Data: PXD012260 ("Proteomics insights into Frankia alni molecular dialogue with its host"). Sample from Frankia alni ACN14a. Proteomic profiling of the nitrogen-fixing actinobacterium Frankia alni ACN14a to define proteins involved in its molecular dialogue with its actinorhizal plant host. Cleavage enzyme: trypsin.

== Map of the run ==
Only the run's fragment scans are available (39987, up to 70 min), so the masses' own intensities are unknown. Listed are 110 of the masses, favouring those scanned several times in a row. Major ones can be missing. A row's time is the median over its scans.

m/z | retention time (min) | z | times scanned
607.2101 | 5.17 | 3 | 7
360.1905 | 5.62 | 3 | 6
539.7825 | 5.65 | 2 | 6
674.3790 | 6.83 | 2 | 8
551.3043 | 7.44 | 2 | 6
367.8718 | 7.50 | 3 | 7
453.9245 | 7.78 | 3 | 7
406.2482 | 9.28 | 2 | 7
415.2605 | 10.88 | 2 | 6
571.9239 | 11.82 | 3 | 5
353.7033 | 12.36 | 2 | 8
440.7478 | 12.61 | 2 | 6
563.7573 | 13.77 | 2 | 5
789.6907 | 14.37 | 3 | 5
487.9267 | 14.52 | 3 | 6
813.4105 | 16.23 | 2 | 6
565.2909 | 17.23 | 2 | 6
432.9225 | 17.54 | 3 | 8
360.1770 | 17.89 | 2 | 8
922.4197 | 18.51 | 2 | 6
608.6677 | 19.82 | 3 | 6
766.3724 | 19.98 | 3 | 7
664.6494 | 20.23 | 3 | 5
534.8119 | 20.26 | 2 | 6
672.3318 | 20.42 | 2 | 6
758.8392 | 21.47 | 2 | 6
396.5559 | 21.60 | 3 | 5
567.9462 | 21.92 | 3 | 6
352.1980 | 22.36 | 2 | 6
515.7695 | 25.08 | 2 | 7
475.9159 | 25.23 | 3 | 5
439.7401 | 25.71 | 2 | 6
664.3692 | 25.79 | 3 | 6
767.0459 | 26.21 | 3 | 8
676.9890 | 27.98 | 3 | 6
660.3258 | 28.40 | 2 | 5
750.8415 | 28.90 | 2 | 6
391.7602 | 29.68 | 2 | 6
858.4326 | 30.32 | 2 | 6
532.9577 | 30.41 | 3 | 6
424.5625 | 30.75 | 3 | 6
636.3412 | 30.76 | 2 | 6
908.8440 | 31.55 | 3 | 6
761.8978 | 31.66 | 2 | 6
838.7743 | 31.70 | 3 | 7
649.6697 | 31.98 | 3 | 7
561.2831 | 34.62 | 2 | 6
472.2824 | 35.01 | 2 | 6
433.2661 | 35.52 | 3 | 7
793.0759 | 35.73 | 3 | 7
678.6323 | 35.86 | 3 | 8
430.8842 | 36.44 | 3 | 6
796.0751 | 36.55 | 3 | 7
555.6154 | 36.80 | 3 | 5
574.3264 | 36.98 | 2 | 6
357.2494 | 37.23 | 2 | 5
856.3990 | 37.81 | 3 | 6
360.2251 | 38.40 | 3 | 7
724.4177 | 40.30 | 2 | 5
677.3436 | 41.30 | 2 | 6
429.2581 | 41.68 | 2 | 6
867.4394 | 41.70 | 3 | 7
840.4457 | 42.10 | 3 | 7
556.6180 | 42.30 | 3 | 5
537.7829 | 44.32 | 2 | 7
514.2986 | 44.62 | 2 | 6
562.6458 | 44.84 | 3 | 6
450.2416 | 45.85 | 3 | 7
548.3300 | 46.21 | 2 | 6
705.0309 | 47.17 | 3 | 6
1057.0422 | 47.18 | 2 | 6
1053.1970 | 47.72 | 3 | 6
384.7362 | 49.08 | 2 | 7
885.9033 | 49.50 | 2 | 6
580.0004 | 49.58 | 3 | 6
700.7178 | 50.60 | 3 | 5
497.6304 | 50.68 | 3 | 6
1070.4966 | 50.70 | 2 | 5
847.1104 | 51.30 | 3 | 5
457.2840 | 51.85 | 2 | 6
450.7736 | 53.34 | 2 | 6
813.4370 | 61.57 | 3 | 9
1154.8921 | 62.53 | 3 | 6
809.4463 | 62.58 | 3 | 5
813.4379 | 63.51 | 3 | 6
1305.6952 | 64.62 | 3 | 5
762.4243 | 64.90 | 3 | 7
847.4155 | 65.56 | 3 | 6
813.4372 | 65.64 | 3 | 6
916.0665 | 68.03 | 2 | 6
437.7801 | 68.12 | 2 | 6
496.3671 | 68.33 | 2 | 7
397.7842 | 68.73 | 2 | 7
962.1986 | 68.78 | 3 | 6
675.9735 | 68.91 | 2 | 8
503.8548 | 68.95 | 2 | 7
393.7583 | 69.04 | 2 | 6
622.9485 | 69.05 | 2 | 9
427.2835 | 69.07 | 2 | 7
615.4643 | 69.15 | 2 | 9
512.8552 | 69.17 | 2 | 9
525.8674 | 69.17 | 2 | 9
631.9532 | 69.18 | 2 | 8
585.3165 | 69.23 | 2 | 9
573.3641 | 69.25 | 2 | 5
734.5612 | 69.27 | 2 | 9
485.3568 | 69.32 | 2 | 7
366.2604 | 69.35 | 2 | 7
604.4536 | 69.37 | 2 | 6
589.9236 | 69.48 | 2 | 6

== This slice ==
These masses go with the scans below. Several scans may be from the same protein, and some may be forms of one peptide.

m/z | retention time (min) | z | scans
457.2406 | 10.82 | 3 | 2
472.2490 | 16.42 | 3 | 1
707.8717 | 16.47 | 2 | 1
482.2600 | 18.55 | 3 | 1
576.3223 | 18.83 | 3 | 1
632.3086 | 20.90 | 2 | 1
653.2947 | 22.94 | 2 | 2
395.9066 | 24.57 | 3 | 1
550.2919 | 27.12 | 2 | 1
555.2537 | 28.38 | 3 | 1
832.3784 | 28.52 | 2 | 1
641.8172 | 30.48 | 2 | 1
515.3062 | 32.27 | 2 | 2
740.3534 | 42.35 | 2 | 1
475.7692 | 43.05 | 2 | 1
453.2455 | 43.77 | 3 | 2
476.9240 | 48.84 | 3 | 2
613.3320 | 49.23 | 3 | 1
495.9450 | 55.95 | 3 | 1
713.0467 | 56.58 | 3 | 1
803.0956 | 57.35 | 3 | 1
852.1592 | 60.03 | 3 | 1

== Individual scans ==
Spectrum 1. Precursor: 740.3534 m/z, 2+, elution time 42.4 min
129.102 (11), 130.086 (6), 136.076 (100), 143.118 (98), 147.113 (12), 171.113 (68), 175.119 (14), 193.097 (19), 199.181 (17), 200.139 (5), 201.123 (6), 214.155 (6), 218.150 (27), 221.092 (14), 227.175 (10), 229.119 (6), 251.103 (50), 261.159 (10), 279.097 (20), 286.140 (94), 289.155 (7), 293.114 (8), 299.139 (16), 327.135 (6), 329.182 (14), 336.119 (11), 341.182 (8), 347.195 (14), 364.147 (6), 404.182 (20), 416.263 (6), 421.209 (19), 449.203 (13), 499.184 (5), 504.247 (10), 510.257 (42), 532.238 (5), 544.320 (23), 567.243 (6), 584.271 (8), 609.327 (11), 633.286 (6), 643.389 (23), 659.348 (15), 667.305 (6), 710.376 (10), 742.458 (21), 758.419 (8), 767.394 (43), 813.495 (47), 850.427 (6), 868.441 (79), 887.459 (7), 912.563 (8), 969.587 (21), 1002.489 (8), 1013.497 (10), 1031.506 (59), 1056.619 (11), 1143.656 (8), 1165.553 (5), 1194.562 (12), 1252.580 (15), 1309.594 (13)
Candidate sequences:
* GLDYYTGTVYEAK (confidence 99%)
From: Histidine--tRNA ligase (hisS, Q0RDU0)
Peak annotations: {"129.102": "y1-18", "130.086": "y1-17", "136.076": "Imm-Y", "143.118": "a2", "147.113": "y1", "171.113": "b2", "200.139": "y2-18", "201.123": "y2-17", "218.150": "y2", "229.119": "LD internal", "251.103": "DY-28 internal", "279.097": "DY internal", "286.140": "b3", "293.114": "YE internal", "299.139": "YY-28 internal", "327.135": "YY internal", "329.182": "y3-18", "347.195": "y3", "421.209": "a4", "449.203": "b4", "510.257": "y4", "609.327": "y5", "710.376": "y6", "767.394": "y7", "850.427": "y8-18", "868.441": "y8", "1013.497": "y9-18", "1031.506": "y9", "1194.562": "y10", "1309.594": "y11"}
Probably co-isolated: GYDSSGVAVVGAGALR [z=2] - y1 175.119, b2 221.092, b3 336.119, y4 416.263, y6 544.320, y7 643.389, y8 742.458, y9 813.495, y10 912.563, y11 969.587, y12 1056.619, y13 1143.656

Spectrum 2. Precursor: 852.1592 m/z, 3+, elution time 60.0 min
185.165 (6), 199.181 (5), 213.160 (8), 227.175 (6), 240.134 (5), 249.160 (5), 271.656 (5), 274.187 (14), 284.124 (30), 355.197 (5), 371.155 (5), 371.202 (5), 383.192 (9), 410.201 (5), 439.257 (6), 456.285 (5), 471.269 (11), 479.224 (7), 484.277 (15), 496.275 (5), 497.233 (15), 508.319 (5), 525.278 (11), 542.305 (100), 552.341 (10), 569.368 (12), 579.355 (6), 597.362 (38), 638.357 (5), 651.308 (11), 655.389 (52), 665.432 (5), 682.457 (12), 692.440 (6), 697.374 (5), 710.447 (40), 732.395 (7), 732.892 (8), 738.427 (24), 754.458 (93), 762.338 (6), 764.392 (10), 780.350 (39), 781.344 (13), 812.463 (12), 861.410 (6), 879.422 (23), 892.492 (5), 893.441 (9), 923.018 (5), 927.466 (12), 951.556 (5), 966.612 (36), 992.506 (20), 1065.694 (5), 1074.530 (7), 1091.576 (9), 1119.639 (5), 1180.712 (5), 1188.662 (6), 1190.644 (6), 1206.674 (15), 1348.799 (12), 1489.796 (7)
Candidate sequences:
* LLAEGLLPSGPASPADVLVVIPAAQR (confidence 99%)
From: Histidine--tRNA ligase (hisS, Q0RDU0)
Peak annotations: {"185.165": "VL-28 internal", "199.181": "a2", "213.160": "VL internal", "227.175": "b2", "240.134": "PAA internal", "271.656": "y5^2", "284.124": "PAD internal", "355.197": "LPSG internal", "371.155": "SPAD internal", "383.192": "PADV internal", "456.285": "a5", "484.277": "b5", "496.275": "PADVL internal", "497.233": "PSGPAS internal", "525.278": "y5-17", "542.305": "y5", "569.368": "a6", "579.355": "b6-18", "597.362": "b6", "638.357": "y6-17", "655.389": "y6", "692.440": "b7-18", "710.447": "b7", "754.458": "y7", "923.018": "y19^2", "951.556": "b10", "966.612": "y9", "1119.639": "b12", "1180.712": "y11", "1188.662": "b13-18", "1206.674": "b13", "1348.799": "y13", "1489.796": "b16"}

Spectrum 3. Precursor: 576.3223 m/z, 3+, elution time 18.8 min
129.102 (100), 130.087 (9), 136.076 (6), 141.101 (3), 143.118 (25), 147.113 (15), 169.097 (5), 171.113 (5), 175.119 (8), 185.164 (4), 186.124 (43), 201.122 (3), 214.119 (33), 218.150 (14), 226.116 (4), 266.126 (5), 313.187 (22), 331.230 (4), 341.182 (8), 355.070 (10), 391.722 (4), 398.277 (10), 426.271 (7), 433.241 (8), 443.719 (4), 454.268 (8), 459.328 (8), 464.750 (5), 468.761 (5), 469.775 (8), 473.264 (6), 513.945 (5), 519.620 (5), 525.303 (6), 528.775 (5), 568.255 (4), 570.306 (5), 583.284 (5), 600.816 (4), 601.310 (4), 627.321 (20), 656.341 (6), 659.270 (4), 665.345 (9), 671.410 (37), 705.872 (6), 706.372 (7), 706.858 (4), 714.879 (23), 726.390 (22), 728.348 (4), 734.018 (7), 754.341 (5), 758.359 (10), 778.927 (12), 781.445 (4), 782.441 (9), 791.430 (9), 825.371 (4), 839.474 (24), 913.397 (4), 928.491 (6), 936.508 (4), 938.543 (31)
Candidate sequences:
* GLKVETYHQPDKIAK (confidence 99%)
From: Histidine--tRNA ligase (hisS, Q0RDU0)
Peak annotations: {"129.102": "y1-18", "130.087": "y1-17", "136.076": "Imm-Y", "141.101": "b3-18^2", "143.118": "a2", "147.113": "y1", "171.113": "b2", "201.122": "y2-17", "218.150": "y2", "331.230": "y3", "341.182": "PDK internal", "391.722": "y7-17^2", "398.277": "b4", "454.268": "PDKI internal", "459.328": "y4", "464.750": "b8^2", "468.761": "y8^2", "519.620": "y13^3", "525.303": "PDKIA internal", "528.775": "b9^2", "600.816": "y10^2", "656.341": "y11-18^2", "665.345": "y11^2", "671.410": "y6", "705.872": "y12-18^2", "706.372": "y12-17^2", "714.879": "y12^2", "778.927": "y13^2", "782.441": "y7-17", "791.430": "b7", "928.491": "b8"}

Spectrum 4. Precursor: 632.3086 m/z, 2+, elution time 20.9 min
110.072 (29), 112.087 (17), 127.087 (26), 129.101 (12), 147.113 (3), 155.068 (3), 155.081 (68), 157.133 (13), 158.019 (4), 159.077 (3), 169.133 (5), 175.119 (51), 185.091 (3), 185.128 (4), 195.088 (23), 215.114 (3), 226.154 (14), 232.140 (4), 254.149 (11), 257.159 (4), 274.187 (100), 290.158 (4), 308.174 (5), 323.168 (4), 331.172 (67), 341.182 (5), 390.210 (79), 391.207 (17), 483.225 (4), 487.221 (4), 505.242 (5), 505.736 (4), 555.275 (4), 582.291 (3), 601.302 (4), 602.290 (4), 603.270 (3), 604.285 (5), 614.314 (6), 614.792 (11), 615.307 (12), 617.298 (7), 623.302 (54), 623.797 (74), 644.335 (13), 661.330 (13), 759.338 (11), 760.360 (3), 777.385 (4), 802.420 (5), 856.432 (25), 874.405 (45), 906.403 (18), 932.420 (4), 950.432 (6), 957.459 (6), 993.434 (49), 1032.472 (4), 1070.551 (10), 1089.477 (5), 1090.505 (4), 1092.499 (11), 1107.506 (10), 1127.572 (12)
Candidate sequences:
* GPVSFDRDASGR (confidence 99%)
From: Alpha,alpha-trehalose-phosphate synthase [UDP-forming] 1 (Trehalose-6-phosphate synthase) (UDP-glucose-glucosephosphate glucosyltransferase) (FRAAL2283, Q0RNF6)
Peak annotations: {"112.087": "Imm-R-17", "127.087": "a2", "155.081": "b2", "159.077": "AS internal", "175.119": "y1", "215.114": "y2-17", "226.154": "a3", "232.140": "y2", "254.149": "b3", "323.168": "b4-18", "331.172": "y6^2", "341.182": "b4", "390.210": "y4", "487.221": "y5-18", "505.736": "y9^2", "555.275": "y10^2", "623.302": "p-18^2", "623.797": "p-17^2", "759.338": "y7-17", "874.405": "b8", "906.403": "y8-17", "993.434": "y9-17", "1032.472": "b10", "1092.499": "y10-17"}

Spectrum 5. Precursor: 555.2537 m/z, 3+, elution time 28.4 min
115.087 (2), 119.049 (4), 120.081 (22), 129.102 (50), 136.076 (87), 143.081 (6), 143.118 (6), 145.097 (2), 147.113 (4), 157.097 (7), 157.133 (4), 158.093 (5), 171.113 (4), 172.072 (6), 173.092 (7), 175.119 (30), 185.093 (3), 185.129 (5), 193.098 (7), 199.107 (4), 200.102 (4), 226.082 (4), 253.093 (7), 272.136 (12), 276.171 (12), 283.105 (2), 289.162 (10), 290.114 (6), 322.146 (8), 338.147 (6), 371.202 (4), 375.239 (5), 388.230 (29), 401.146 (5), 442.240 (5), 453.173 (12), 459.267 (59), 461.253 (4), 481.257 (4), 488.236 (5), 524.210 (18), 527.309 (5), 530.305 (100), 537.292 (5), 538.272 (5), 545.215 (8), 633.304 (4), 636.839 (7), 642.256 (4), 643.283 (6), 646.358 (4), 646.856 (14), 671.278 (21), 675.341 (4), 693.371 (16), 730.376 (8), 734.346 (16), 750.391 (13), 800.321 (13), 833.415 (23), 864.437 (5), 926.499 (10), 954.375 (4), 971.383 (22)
Candidate sequences:
* AEHDAFENGYAAVNR (confidence 99%)
From: Alpha,alpha-trehalose-phosphate synthase [UDP-forming] 1 (Trehalose-6-phosphate synthase) (UDP-glucose-glucosephosphate glucosyltransferase) (FRAAL2283, Q0RNF6)
Peak annotations: {"115.087": "AA-28 internal", "120.081": "Imm-F", "136.076": "Imm-Y", "143.081": "AA internal", "143.118": "AV-28 internal", "158.093": "y1-17", "171.113": "AV internal", "172.072": "NG internal", "173.092": "a2", "175.119": "y1", "253.093": "HD internal", "272.136": "y2-17", "289.162": "y2", "338.147": "b3", "371.202": "y3-17", "388.230": "y3", "442.240": "y4-17", "453.173": "b4", "459.267": "y4", "488.236": "y9-18^2", "524.210": "b5", "530.305": "y5", "643.283": "a6", "671.278": "b6", "693.371": "y6", "750.391": "y7", "800.321": "b7", "864.437": "y8", "971.383": "b9"}

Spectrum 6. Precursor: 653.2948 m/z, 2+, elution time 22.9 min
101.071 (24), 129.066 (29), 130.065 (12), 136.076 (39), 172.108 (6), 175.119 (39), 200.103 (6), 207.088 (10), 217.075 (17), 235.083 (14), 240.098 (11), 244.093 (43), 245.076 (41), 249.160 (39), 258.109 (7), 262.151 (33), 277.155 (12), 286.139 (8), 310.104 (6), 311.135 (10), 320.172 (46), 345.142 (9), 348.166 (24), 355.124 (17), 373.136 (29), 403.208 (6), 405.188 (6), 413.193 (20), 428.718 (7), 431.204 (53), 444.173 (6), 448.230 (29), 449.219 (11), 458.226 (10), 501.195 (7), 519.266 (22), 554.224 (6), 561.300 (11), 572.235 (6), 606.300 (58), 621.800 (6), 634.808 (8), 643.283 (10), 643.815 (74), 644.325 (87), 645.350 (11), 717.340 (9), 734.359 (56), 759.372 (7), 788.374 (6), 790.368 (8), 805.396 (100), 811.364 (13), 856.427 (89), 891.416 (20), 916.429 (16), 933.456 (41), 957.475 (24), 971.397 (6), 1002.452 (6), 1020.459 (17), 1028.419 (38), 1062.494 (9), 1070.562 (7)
Candidate sequences:
* DGIETNDGETVR (confidence 75%)
From: TetR-family transcriptional regulator (FRAAL2450, Q0RMZ7), if the peptide is right
Peak annotations: {"175.119": "y1", "286.139": "b3", "561.300": "y5", "790.368": "y7", "891.416": "y8", "1002.452": "y9-18", "1020.459": "y9"}

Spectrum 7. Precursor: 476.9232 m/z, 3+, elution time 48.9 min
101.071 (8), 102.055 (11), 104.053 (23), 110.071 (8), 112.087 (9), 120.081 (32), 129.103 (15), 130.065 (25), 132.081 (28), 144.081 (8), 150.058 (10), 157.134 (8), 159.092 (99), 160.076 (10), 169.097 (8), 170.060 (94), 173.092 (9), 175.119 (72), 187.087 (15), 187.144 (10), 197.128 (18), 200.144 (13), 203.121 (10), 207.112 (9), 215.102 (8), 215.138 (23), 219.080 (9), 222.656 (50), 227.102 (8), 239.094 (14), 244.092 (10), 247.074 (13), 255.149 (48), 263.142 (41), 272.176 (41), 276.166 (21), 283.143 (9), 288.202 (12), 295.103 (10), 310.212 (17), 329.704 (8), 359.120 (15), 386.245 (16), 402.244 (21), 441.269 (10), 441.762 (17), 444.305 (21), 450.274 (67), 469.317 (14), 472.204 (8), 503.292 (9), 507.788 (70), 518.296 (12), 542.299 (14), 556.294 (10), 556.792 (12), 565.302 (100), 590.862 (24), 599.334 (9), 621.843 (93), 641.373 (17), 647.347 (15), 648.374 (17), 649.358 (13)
Candidate sequences:
* WLDDQLVDLRR (confidence 99%)
From: Alpha,alpha-trehalose-phosphate synthase [UDP-forming] 1 (Trehalose-6-phosphate synthase) (UDP-glucose-glucosephosphate glucosyltransferase) (FRAAL2283, Q0RNF6)
Peak annotations: {"101.071": "Imm-Q", "112.087": "Imm-R-17", "159.092": "Imm-W", "175.119": "y1", "215.102": "VD internal", "222.656": "y3^2", "244.092": "DQ internal", "272.176": "a2", "329.704": "y5^2", "359.120": "DDQ internal", "386.245": "y6^2", "441.269": "y7-18^2", "441.762": "y7-17^2", "444.305": "y3", "450.274": "y7^2", "472.204": "LDDQ internal", "507.788": "y8^2", "542.299": "y4-17", "556.294": "y9-18^2", "556.792": "y9-17^2", "565.302": "y9^2", "621.843": "y10^2", "641.373": "y5-17"}

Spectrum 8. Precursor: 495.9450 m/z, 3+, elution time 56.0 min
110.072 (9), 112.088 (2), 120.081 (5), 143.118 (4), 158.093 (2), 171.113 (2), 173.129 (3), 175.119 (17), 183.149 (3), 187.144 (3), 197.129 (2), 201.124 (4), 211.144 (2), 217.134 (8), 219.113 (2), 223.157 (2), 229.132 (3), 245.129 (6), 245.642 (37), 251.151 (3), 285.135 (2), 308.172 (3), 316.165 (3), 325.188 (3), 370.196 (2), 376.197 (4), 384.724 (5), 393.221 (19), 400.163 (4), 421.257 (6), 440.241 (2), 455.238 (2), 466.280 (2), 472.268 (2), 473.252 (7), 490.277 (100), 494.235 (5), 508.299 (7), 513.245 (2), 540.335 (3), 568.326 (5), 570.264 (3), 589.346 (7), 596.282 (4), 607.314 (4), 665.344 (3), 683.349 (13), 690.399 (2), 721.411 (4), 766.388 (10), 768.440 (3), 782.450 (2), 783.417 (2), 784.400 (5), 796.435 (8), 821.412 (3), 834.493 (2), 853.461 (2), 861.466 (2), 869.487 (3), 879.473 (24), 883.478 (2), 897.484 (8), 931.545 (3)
Candidate sequences:
* LGLHFDLTVPFAR (confidence 99%)
From: Histidine--tRNA ligase (hisS, Q0RDU0)
Peak annotations: {"110.072": "Imm-H", "112.088": "Imm-R-17", "120.081": "Imm-F", "143.118": "a2", "158.093": "y1-17", "171.113": "b2", "173.129": "TV-28 internal", "175.119": "y1", "197.129": "VP internal", "201.124": "TV internal", "217.134": "PF-28 internal", "219.113": "FA internal", "223.157": "LH-28 internal", "229.132": "y2-17", "245.129": "PF internal", "245.642": "y4^2", "251.151": "LH internal", "285.135": "HF internal", "308.172": "GLH internal", "316.165": "PFA internal", "376.197": "y3-17", "393.221": "y3", "400.163": "HFD internal", "421.257": "b4", "440.241": "b8-18^2", "455.238": "GLHF internal", "472.268": "y4-18", "473.252": "y4-17", "490.277": "y4", "513.245": "LHFD internal", "568.326": "b5", "589.346": "y5", "665.344": "b6-18", "683.349": "b6", "690.399": "y6", "768.440": "a7", "796.435": "b7", "869.487": "a8", "879.473": "b8-18", "897.484": "b8"}

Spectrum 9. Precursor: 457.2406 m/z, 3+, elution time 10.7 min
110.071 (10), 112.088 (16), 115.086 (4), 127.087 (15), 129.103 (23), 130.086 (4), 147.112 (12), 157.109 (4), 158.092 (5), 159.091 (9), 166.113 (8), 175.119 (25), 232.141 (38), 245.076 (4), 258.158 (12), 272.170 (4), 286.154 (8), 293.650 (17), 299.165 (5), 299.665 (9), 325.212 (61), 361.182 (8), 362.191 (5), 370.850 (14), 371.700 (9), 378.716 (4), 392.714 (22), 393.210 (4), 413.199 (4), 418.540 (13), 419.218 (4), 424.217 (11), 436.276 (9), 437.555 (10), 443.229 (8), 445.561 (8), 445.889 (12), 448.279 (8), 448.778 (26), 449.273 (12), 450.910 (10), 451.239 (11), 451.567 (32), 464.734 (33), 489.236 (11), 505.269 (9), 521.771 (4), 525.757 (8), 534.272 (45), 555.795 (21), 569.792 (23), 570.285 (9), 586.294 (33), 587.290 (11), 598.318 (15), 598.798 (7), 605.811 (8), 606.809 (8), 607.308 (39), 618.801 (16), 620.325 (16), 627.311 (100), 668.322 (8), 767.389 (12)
Candidate sequences:
* VWRGERPQEGR (confidence 99%)
From: Histidine--tRNA ligase (hisS, Q0RDU0)
Peak annotations: {"112.088": "Imm-R-17", "157.109": "y1-18", "158.092": "y1-17", "159.091": "Imm-W", "175.119": "y1", "232.141": "y2", "258.158": "a2", "286.154": "b2", "293.650": "y5^2", "361.182": "y3", "362.191": "y9^3", "371.700": "y6^2", "392.714": "b6^2", "424.217": "y10^3", "451.239": "p-18^3", "451.567": "p-17^3", "464.734": "y8^2", "489.236": "y4", "505.269": "b8^2", "534.272": "y9-17^2", "569.792": "b9^2", "586.294": "y5", "627.311": "y10-17^2", "767.389": "b6-17"}

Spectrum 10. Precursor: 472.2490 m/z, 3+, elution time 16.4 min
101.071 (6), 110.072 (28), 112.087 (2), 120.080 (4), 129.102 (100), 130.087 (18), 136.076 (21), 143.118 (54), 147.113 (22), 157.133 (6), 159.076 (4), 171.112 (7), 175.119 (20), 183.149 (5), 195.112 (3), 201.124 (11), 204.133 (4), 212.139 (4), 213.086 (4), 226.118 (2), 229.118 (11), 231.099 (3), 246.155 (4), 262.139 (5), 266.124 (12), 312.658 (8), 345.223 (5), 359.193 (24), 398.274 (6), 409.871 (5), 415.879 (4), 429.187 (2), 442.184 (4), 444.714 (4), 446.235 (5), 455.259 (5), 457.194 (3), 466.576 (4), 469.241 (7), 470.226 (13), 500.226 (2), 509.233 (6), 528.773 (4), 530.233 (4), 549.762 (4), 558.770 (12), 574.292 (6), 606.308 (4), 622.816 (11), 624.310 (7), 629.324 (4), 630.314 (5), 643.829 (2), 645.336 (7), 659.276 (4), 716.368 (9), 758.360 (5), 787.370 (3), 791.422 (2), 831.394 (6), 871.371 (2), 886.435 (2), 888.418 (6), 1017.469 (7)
Compared with scan 3, this peptide measures about 312.22 Da lighter. The peaks in common include scan 3's b2, b4, b7, b9^2 and y1. Shifted by that mass, divided by the ion's charge: that scan's y6 to 359.193 (y3 here), y8^2 to 312.658 (y5^2 here), y10^2 to 444.714 (y7^2 here), y11^2 to 509.233 (y8^2 here), y12^2 to 558.770 (y9^2 here).
Candidate sequences:
* GLKVETYHQPDK (confidence 99%)
From: Histidine--tRNA ligase (hisS, Q0RDU0)
Peak annotations: {"101.071": "Imm-Q", "110.072": "Imm-H", "129.102": "y1-18", "130.087": "y1-17", "136.076": "Imm-Y", "143.118": "a2", "147.113": "y1", "171.112": "b2", "201.124": "VE-28 internal", "213.086": "PD internal", "226.118": "QP internal", "229.118": "VE internal", "231.099": "ET internal", "262.139": "y2", "266.124": "HQ internal", "312.658": "y5^2", "359.193": "y3", "398.274": "b4", "429.187": "YHQ internal", "444.714": "y7^2", "466.576": "p-17^3", "469.241": "y4-18", "470.226": "y4-17", "500.226": "y8-18^2", "509.233": "y8^2", "528.773": "b9^2", "530.233": "TYHQ internal", "549.762": "y9-18^2", "558.770": "y9^2", "622.816": "y10^2", "624.310": "y5", "787.370": "y6", "791.422": "b7", "888.418": "y7", "1017.469": "y8"}

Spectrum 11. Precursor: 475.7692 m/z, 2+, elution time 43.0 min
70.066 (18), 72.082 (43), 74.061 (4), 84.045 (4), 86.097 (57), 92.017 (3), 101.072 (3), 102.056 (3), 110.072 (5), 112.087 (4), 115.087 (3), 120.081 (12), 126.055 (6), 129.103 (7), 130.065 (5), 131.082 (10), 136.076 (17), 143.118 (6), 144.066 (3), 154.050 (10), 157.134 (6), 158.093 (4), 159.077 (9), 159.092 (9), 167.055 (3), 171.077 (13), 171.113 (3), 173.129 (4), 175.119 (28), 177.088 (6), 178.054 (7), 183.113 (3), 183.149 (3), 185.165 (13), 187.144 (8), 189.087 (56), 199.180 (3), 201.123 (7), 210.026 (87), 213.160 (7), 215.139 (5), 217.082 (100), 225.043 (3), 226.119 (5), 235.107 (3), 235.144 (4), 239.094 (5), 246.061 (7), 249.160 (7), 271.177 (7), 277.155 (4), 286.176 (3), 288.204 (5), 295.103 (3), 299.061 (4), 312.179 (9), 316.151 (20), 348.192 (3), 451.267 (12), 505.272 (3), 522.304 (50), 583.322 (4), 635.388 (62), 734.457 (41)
Candidate sequences:
* SEVLAYLR (confidence 99%)
From: Uncharacterized protein (FRAAL2223, Q0RNL4)
Peak annotations: {"72.082": "Imm-V", "84.045": "Imm-E-18", "86.097": "Imm-L/I", "102.056": "Imm-E", "112.087": "Imm-R-17", "136.076": "Imm-Y", "158.093": "y1-17", "175.119": "y1", "185.165": "VL-28 internal", "189.087": "a2", "213.160": "VL internal", "217.082": "b2", "235.107": "AY internal", "249.160": "YL-28 internal", "271.177": "y2-17", "277.155": "YL internal", "288.204": "y2", "316.151": "b3", "348.192": "LAY internal", "451.267": "y3", "505.272": "y4-17", "522.304": "y4", "635.388": "y5", "734.457": "y6"}

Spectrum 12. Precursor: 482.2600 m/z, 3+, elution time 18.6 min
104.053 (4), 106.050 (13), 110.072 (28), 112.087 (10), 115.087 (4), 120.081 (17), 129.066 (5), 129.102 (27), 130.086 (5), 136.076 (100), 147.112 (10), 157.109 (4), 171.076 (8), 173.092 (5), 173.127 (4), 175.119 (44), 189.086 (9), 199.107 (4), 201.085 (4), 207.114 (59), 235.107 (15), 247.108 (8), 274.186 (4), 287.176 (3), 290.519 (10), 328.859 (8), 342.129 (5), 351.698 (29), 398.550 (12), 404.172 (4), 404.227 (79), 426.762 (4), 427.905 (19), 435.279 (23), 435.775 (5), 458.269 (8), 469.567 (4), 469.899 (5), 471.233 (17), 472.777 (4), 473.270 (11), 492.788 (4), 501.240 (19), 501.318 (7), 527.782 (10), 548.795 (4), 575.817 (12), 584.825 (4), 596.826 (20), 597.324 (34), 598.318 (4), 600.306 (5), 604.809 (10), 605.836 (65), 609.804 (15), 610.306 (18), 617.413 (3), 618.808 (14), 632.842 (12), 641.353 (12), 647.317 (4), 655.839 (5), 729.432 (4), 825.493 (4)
Candidate sequences:
* YAPEDVRRPSVR (confidence 99%)
From: Transcriptional regulator (FRAAL2703, Q0RMA3)
Peak annotations: {"112.087": "Imm-R-17", "136.076": "Imm-Y", "157.109": "y1-18", "175.119": "y1", "207.114": "a2", "235.107": "b2", "274.186": "y2", "342.129": "PED internal", "404.227": "y10^3", "426.762": "y7-17^2", "427.905": "y11^3", "435.279": "y7^2", "458.269": "y4", "492.788": "y8^2", "548.795": "y9-17^2", "596.826": "y10-18^2", "597.324": "y10-17^2", "605.836": "y10^2", "632.842": "y11-17^2", "641.353": "y11^2"}

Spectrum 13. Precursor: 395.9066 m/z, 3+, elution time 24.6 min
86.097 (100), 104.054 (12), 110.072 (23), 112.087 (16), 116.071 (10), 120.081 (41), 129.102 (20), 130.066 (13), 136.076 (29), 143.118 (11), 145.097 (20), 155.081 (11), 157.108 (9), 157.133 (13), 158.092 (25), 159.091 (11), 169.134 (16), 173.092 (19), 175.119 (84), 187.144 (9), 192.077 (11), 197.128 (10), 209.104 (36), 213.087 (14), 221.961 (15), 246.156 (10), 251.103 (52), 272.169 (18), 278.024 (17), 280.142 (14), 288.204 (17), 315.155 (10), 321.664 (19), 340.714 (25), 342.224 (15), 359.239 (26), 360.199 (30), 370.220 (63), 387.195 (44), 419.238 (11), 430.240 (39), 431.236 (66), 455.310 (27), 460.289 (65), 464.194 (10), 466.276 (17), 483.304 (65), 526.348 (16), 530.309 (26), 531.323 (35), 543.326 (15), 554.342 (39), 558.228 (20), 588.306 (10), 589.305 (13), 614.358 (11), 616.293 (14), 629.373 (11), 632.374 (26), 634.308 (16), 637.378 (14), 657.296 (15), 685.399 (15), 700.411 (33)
Candidate sequences:
* RAAALATATALR (confidence 99%)
From: Histidine--tRNA ligase (hisS, Q0RDU0)
Peak annotations: {"86.097": "Imm-L/I", "112.087": "Imm-R-17", "157.108": "y1-18", "158.092": "y1-17", "175.119": "y1", "288.204": "y2", "342.224": "a4", "359.239": "y3", "370.220": "b4", "455.310": "a5", "460.289": "y4", "466.276": "b5-17", "483.304": "b5", "526.348": "a6", "531.323": "y5", "554.342": "b6", "614.358": "y6-18", "632.374": "y6", "637.378": "b7-18", "685.399": "y7-18"}
Probably co-isolated: DYAHAVVANAR [z=3] - y2 246.156, y3 360.199, y4 431.236, y5 530.309, b5 558.228, y6 629.373, b6 657.296, y7 700.411

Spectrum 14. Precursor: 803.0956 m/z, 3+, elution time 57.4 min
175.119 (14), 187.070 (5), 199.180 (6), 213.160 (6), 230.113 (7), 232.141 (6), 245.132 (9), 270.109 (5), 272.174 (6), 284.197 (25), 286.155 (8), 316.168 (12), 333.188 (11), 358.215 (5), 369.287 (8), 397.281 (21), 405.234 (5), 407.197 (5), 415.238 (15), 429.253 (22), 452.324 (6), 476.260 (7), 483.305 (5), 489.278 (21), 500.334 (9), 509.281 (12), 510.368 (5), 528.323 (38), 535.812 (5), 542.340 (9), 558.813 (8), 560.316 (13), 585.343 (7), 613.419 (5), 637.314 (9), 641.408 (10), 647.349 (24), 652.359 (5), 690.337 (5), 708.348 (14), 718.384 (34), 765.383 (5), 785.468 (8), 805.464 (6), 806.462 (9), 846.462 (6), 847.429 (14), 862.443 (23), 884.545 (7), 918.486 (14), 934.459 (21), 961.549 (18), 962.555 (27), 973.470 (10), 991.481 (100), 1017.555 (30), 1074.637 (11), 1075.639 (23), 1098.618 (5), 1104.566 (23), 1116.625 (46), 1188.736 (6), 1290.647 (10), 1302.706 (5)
Candidate sequences: no confident match

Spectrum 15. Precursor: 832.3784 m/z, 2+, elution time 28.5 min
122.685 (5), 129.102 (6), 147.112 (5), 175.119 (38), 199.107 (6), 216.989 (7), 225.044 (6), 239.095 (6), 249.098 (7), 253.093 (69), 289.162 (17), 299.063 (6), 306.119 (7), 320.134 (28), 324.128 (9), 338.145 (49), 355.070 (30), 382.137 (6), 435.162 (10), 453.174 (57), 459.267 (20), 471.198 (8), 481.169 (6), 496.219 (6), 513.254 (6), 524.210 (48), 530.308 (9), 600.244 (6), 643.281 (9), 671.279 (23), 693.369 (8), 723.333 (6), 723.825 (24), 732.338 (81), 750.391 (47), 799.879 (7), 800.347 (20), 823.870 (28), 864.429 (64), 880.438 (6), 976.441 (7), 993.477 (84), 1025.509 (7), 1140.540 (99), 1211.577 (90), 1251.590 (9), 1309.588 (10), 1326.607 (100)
The same neutral mass as scan 5, at another charge and at about the same time. Shared peaks include that scan's b6, y1, y2, y4, y5, y6, y7 and y8.
Candidate sequences:
* AEHDAFENGYAAVNR (confidence 99%)
From: Alpha,alpha-trehalose-phosphate synthase [UDP-forming] 1 (Trehalose-6-phosphate synthase) (UDP-glucose-glucosephosphate glucosyltransferase) (FRAAL2283, Q0RNF6)
Peak annotations: {"175.119": "y1", "253.093": "HD internal", "289.162": "y2", "320.134": "b3-18", "324.128": "HDA internal", "338.145": "b3", "382.137": "EHD internal", "435.162": "b4-18", "453.174": "b4", "459.267": "y4", "471.198": "HDAF internal", "496.219": "a5", "524.210": "b5", "530.308": "y5", "643.281": "a6", "671.279": "b6", "693.369": "y6", "723.333": "y13-18^2", "723.825": "y13-17^2", "732.338": "y13^2", "750.391": "y7", "823.870": "p-17^2", "864.429": "y8", "976.441": "y9-17", "993.477": "y9", "1140.540": "y10", "1211.577": "y11", "1309.588": "y12-17", "1326.607": "y12"}

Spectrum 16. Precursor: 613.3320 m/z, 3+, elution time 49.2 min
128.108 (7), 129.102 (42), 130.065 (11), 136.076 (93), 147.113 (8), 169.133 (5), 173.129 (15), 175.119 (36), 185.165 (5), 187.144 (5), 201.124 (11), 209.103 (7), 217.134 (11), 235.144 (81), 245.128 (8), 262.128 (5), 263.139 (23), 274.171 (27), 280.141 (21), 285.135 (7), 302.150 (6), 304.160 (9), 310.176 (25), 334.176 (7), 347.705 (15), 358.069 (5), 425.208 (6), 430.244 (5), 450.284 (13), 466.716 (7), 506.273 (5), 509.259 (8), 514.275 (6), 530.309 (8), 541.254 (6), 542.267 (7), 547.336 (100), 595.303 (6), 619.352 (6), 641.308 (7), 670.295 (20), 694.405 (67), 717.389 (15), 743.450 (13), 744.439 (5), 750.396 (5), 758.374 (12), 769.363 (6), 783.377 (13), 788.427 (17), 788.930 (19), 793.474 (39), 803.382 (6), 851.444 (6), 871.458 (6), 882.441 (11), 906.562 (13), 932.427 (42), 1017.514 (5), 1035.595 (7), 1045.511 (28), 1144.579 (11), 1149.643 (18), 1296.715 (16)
Candidate sequences:
* YVAAHFNELVFPFKR (confidence 99%)
From: Histidine--tRNA ligase (hisS, Q0RDU0)
Peak annotations: {"136.076": "Imm-Y", "175.119": "y1", "209.103": "AH internal", "217.134": "y3-17^2", "235.144": "a2", "245.128": "b2-18", "263.139": "b2", "274.171": "y4^2", "280.141": "AAH internal", "285.135": "HF internal", "334.176": "b3", "347.705": "y5^2", "450.284": "y3", "466.716": "b8^2", "514.275": "a5", "530.309": "y4-17", "542.267": "b5", "547.336": "y4", "694.405": "y5", "717.389": "y11^2", "788.427": "y13^2", "788.930": "y13^2 iso1", "793.474": "y6", "803.382": "b7", "906.562": "y7", "932.427": "b8", "1017.514": "a9", "1035.595": "y8", "1045.511": "b9", "1144.579": "b10", "1149.643": "y9", "1296.715": "y10"}

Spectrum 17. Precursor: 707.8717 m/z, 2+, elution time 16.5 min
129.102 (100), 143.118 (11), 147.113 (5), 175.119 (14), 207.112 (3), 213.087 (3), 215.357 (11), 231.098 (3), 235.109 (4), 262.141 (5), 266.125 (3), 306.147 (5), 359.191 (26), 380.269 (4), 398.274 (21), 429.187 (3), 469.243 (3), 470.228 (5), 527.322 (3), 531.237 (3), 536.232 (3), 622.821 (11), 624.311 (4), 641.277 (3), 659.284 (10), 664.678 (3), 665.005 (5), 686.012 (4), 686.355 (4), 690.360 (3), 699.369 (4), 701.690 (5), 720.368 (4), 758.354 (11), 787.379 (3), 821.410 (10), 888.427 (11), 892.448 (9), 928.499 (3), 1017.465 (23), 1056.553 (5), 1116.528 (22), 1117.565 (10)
Same neutral mass as scan 10, in a different charge state and at about the same time. The peaks in common include that scan's y1, y2, y3, y5, y6, y7, y8 and y10^2.
Candidate sequences:
* GLKVETYHQPDK (confidence 99%)
From: Histidine--tRNA ligase (hisS, Q0RDU0)
Peak annotations: {"129.102": "y1-18", "143.118": "a2", "147.113": "y1", "213.087": "PD internal", "231.098": "ET internal", "262.141": "y2", "266.125": "HQ internal", "359.191": "y3", "380.269": "b4-18", "398.274": "b4", "429.187": "YHQ internal", "469.243": "y4-18", "470.228": "y4-17", "527.322": "b5", "622.821": "y10^2", "624.311": "y5", "699.369": "p-17^2", "787.379": "y6", "888.427": "y7", "928.499": "b8", "1017.465": "y8", "1056.553": "b9", "1116.528": "y9"}
Probably co-isolated: AYAAM(+15.99)ATSASTGAAR [z=2] - y1 175.119, b2 235.109, b3 306.147, y8 720.368, y9 821.410, y10 892.448

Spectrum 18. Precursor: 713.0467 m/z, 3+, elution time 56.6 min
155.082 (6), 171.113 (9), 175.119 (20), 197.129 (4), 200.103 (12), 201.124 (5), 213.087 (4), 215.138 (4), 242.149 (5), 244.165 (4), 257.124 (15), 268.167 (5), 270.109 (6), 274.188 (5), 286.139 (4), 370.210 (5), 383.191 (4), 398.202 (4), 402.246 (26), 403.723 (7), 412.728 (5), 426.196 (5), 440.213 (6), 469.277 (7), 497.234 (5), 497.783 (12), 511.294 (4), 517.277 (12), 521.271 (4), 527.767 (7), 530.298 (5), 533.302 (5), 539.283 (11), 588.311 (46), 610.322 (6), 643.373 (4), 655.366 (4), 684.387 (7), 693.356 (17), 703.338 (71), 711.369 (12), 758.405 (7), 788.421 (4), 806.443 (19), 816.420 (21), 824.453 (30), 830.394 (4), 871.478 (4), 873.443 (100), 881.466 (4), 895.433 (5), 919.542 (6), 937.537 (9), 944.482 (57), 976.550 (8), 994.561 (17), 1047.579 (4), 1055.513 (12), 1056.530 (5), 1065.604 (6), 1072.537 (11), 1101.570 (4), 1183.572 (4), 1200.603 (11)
Candidate sequences:
* IGPDGVATLLGAQAGLDADQVR (confidence 99%)
From: Histidine--tRNA ligase (hisS, Q0RDU0)
Peak annotations: {"155.082": "GP internal", "171.113": "b2", "175.119": "y1", "197.129": "TL-18 internal", "200.103": "AQ internal", "213.087": "PD internal", "215.138": "TL internal", "242.149": "LGA internal", "257.124": "GAQ internal", "268.167": "b3", "270.109": "GPD internal", "274.188": "y2", "286.139": "GLD internal", "370.210": "LGAQ internal", "383.191": "b4", "402.246": "y3", "440.213": "b5", "517.277": "y4", "521.271": "b6-18", "527.767": "y10-18^2", "539.283": "b6", "588.311": "y5", "610.322": "b7", "693.356": "b8-18", "703.338": "y6", "711.369": "b8", "806.443": "b9-18", "816.420": "y7", "824.453": "b9", "873.443": "y8", "937.537": "b10", "944.482": "y9", "976.550": "b11-18", "994.561": "b11", "1047.579": "b12-18", "1055.513": "y10-17", "1065.604": "b12", "1072.537": "y10", "1183.572": "y12-17", "1200.603": "y12"}

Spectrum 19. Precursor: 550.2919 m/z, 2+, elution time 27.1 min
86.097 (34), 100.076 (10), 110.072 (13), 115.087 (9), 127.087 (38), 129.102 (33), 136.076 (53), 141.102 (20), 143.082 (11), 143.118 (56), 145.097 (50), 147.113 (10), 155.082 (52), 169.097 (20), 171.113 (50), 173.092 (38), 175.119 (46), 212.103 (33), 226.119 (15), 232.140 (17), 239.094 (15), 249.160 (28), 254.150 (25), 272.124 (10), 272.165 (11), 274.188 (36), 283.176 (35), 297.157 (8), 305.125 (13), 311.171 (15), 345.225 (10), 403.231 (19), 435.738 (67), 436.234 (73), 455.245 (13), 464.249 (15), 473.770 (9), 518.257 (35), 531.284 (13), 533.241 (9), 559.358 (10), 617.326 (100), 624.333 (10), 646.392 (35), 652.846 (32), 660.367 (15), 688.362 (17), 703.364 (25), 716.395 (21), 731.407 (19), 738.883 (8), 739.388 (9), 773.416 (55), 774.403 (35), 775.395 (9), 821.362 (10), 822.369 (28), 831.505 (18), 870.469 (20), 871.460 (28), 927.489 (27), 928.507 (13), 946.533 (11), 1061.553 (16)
Candidate sequences:
* ATGPGVVDEVR (confidence 99%)
From: Histidine--tRNA ligase (hisS, Q0RDU0)
Peak annotations: {"145.097": "a2", "155.082": "b2-18", "173.092": "b2", "175.119": "y1", "212.103": "b3-18", "254.150": "PGV internal", "274.188": "y2", "311.171": "GPGV internal", "403.231": "y3", "435.738": "y8^2", "455.245": "y9-18^2", "464.249": "y9^2", "518.257": "y4", "617.326": "y5", "716.395": "y6", "773.416": "y7", "870.469": "y8", "927.489": "y9"}

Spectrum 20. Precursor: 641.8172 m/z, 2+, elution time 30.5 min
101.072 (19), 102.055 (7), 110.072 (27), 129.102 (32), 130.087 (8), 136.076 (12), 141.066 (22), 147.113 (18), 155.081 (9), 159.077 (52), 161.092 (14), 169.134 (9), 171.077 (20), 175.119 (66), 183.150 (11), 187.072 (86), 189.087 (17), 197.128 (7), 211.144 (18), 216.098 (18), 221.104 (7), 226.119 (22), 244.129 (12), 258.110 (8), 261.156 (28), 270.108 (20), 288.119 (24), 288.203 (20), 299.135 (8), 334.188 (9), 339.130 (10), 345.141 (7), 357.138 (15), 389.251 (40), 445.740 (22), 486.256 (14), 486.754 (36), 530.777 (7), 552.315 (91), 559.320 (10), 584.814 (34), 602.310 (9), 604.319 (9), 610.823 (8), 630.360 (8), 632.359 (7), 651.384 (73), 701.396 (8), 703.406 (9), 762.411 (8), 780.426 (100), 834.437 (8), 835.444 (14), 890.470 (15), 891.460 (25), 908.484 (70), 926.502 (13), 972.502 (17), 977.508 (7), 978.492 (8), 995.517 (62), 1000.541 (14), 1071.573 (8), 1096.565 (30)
Candidate sequences:
* GETSQEVYTLR (confidence 99%)
From: Histidine--tRNA ligase (hisS, Q0RDU0)
Peak annotations: {"101.072": "Imm-Q", "102.055": "Imm-E", "136.076": "Imm-Y", "159.077": "a2", "161.092": "TS-28 internal", "171.077": "TS-18 internal", "175.119": "y1", "187.072": "b2", "189.087": "TS internal", "216.098": "SQ internal", "258.110": "QE internal", "270.108": "b3-18", "288.119": "b3", "288.203": "y2", "345.141": "SQE internal", "357.138": "b4-18", "389.251": "y3", "445.740": "y7-18^2", "552.315": "y4", "651.384": "y5", "762.411": "y6-18", "780.426": "y6", "890.470": "y7-18", "891.460": "y7-17", "908.484": "y7", "977.508": "y8-18", "978.492": "y8-17", "995.517": "y8", "1096.565": "y9"}

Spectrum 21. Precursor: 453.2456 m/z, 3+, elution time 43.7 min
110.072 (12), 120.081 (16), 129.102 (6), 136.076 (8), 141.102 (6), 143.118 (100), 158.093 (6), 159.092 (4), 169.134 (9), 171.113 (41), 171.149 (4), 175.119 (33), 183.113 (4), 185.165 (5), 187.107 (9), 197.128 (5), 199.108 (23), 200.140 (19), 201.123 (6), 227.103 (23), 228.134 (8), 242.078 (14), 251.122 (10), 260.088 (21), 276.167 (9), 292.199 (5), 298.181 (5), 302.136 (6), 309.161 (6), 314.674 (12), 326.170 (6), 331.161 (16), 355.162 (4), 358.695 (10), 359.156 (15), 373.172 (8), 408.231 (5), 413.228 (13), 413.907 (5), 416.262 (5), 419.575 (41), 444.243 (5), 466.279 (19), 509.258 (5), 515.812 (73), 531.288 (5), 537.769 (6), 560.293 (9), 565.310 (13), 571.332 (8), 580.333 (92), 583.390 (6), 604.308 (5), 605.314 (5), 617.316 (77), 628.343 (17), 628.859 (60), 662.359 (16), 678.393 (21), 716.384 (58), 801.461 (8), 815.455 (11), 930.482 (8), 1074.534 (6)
Candidate sequences:
* GLLGSDVVGFHTR (confidence 99%)
From: Alpha,alpha-trehalose-phosphate synthase [UDP-forming] 1 (Trehalose-6-phosphate synthase) (UDP-glucose-glucosephosphate glucosyltransferase) (FRAAL2283, Q0RNF6)
Peak annotations: {"110.072": "Imm-H", "120.081": "Imm-F", "143.118": "a2", "158.093": "y1-17", "171.113": "b2", "175.119": "y1", "242.078": "GSD-18 internal", "260.088": "GSD internal", "276.167": "y2", "302.136": "SDV internal", "309.161": "y5^2", "358.695": "y6^2", "359.156": "GSDV internal", "373.172": "LGSD internal", "408.231": "y7^2", "413.228": "y3", "509.258": "y9^2", "537.769": "y10^2", "560.293": "y4", "617.316": "y5", "716.384": "y6", "815.455": "y7", "930.482": "y8", "1074.534": "y10"}

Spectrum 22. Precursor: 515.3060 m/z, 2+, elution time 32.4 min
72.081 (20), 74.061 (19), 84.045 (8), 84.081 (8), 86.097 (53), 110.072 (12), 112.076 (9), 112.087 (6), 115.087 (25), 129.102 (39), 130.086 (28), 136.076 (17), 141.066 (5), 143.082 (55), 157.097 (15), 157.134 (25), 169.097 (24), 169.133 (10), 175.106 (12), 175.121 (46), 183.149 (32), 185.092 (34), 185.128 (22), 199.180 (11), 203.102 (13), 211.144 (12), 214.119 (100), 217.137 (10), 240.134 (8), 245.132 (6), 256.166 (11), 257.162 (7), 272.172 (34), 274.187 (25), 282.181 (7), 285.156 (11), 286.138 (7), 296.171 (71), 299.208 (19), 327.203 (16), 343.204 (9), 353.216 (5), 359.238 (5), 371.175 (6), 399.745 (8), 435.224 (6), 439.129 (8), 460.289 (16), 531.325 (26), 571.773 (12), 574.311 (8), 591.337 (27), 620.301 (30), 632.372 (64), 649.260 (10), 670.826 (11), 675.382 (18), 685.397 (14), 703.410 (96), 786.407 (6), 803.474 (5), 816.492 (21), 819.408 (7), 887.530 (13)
Relative to scan 13, the neutral mass is about 156.10 Da lighter. Shared peaks include scan 13's y1, y3, y4, y5 and y6. Moved by the same mass: that scan's b4 to 214.119 (b3 here), b5 to 327.203 (b4 here).
Candidate sequences:
* AAALATATALR (confidence 99%)
From: Histidine--tRNA ligase (hisS, Q0RDU0)
Peak annotations: {"74.061": "Imm-T", "86.097": "Imm-L/I", "112.087": "Imm-R-17", "115.087": "a2", "143.082": "b2", "157.134": "AL-28 internal", "175.121": "y1", "185.128": "AL internal", "214.119": "b3", "256.166": "AAL internal", "257.162": "y5-18^2", "299.208": "a4", "327.203": "b4", "343.204": "y7-18^2", "359.238": "y3", "399.745": "y8-18^2", "460.289": "y4", "531.325": "y5", "632.372": "y6", "685.397": "y7-18", "703.410": "y7", "816.492": "y8", "887.530": "y9"}

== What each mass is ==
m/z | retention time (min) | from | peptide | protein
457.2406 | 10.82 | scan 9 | VWRGERPQEGR | hisS
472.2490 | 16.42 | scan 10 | GLKVETYHQPDK | hisS
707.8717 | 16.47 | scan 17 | GLKVETYHQPDK | hisS
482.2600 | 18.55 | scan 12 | YAPEDVRRPSVR | Transcriptional regulator (Q0RMA3)
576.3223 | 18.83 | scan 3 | GLKVETYHQPDKIAK | hisS
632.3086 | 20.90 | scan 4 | GPVSFDRDASGR | Alpha,alpha-trehalose-phosphate synthase [UDP-forming] 1 (Trehalose-6-phosphate synthase) (UDP-glucose-glucosephosphate glucosyltransferase) (Q0RNF6)
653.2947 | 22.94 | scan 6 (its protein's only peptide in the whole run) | DGIETNDGETVR (uncertain) | TetR-family transcriptional regulator (Q0RMZ7), if the peptide is right (rests on one peptide)
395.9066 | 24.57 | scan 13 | RAAALATATALR | hisS
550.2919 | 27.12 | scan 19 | ATGPGVVDEVR | hisS
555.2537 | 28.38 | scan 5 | AEHDAFENGYAAVNR | Alpha,alpha-trehalose-phosphate synthase [UDP-forming] 1 (Trehalose-6-phosphate synthase) (UDP-glucose-glucosephosphate glucosyltransferase) (Q0RNF6)
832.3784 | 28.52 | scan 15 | AEHDAFENGYAAVNR | Alpha,alpha-trehalose-phosphate synthase [UDP-forming] 1 (Trehalose-6-phosphate synthase) (UDP-glucose-glucosephosphate glucosyltransferase) (Q0RNF6)
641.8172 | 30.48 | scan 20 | GETSQEVYTLR | hisS
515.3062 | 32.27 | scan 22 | AAALATATALR | hisS
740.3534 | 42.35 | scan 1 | GLDYYTGTVYEAK | hisS
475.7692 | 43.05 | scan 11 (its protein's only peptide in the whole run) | SEVLAYLR | Uncharacterized protein (Q0RNL4) (rests on one peptide)
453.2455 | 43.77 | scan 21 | GLLGSDVVGFHTR | Alpha,alpha-trehalose-phosphate synthase [UDP-forming] 1 (Trehalose-6-phosphate synthase) (UDP-glucose-glucosephosphate glucosyltransferase) (Q0RNF6)
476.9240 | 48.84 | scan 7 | WLDDQLVDLRR | Alpha,alpha-trehalose-phosphate synthase [UDP-forming] 1 (Trehalose-6-phosphate synthase) (UDP-glucose-glucosephosphate glucosyltransferase) (Q0RNF6)
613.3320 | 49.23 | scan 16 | YVAAHFNELVFPFKR | hisS
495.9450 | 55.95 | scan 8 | LGLHFDLTVPFAR | hisS
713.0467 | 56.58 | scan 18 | IGPDGVATLLGAQAGLDADQVR | hisS
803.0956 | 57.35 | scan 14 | unassigned | -
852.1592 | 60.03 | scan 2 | LLAEGLLPSGPASPADVLVVIPAAQR | hisS

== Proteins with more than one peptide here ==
- Scans 1, 2, 3, 8, 9, 10, 13, 16, 17, 18, 19, 20 and 22: 12 peptides of Histidine--tRNA ligase (hisS, Q0RDU0). These scans cover residues 60-70, 83-110, 116-126, 202-223, 233-243, 283-295, 339-376 and 379-393 of its 440 residues.
- Scans 4, 5, 7, 15 and 21: 4 peptides of Alpha,alpha-trehalose-phosphate synthase [UDP-forming] 1 (Trehalose-6-phosphate synthase) (UDP-glucose-glucosephosphate glucosyltransferase) (FRAAL2283, Q0RNF6). These scans cover residues 18-29, 138-152, 222-234 and 491-501 of its 506 residues.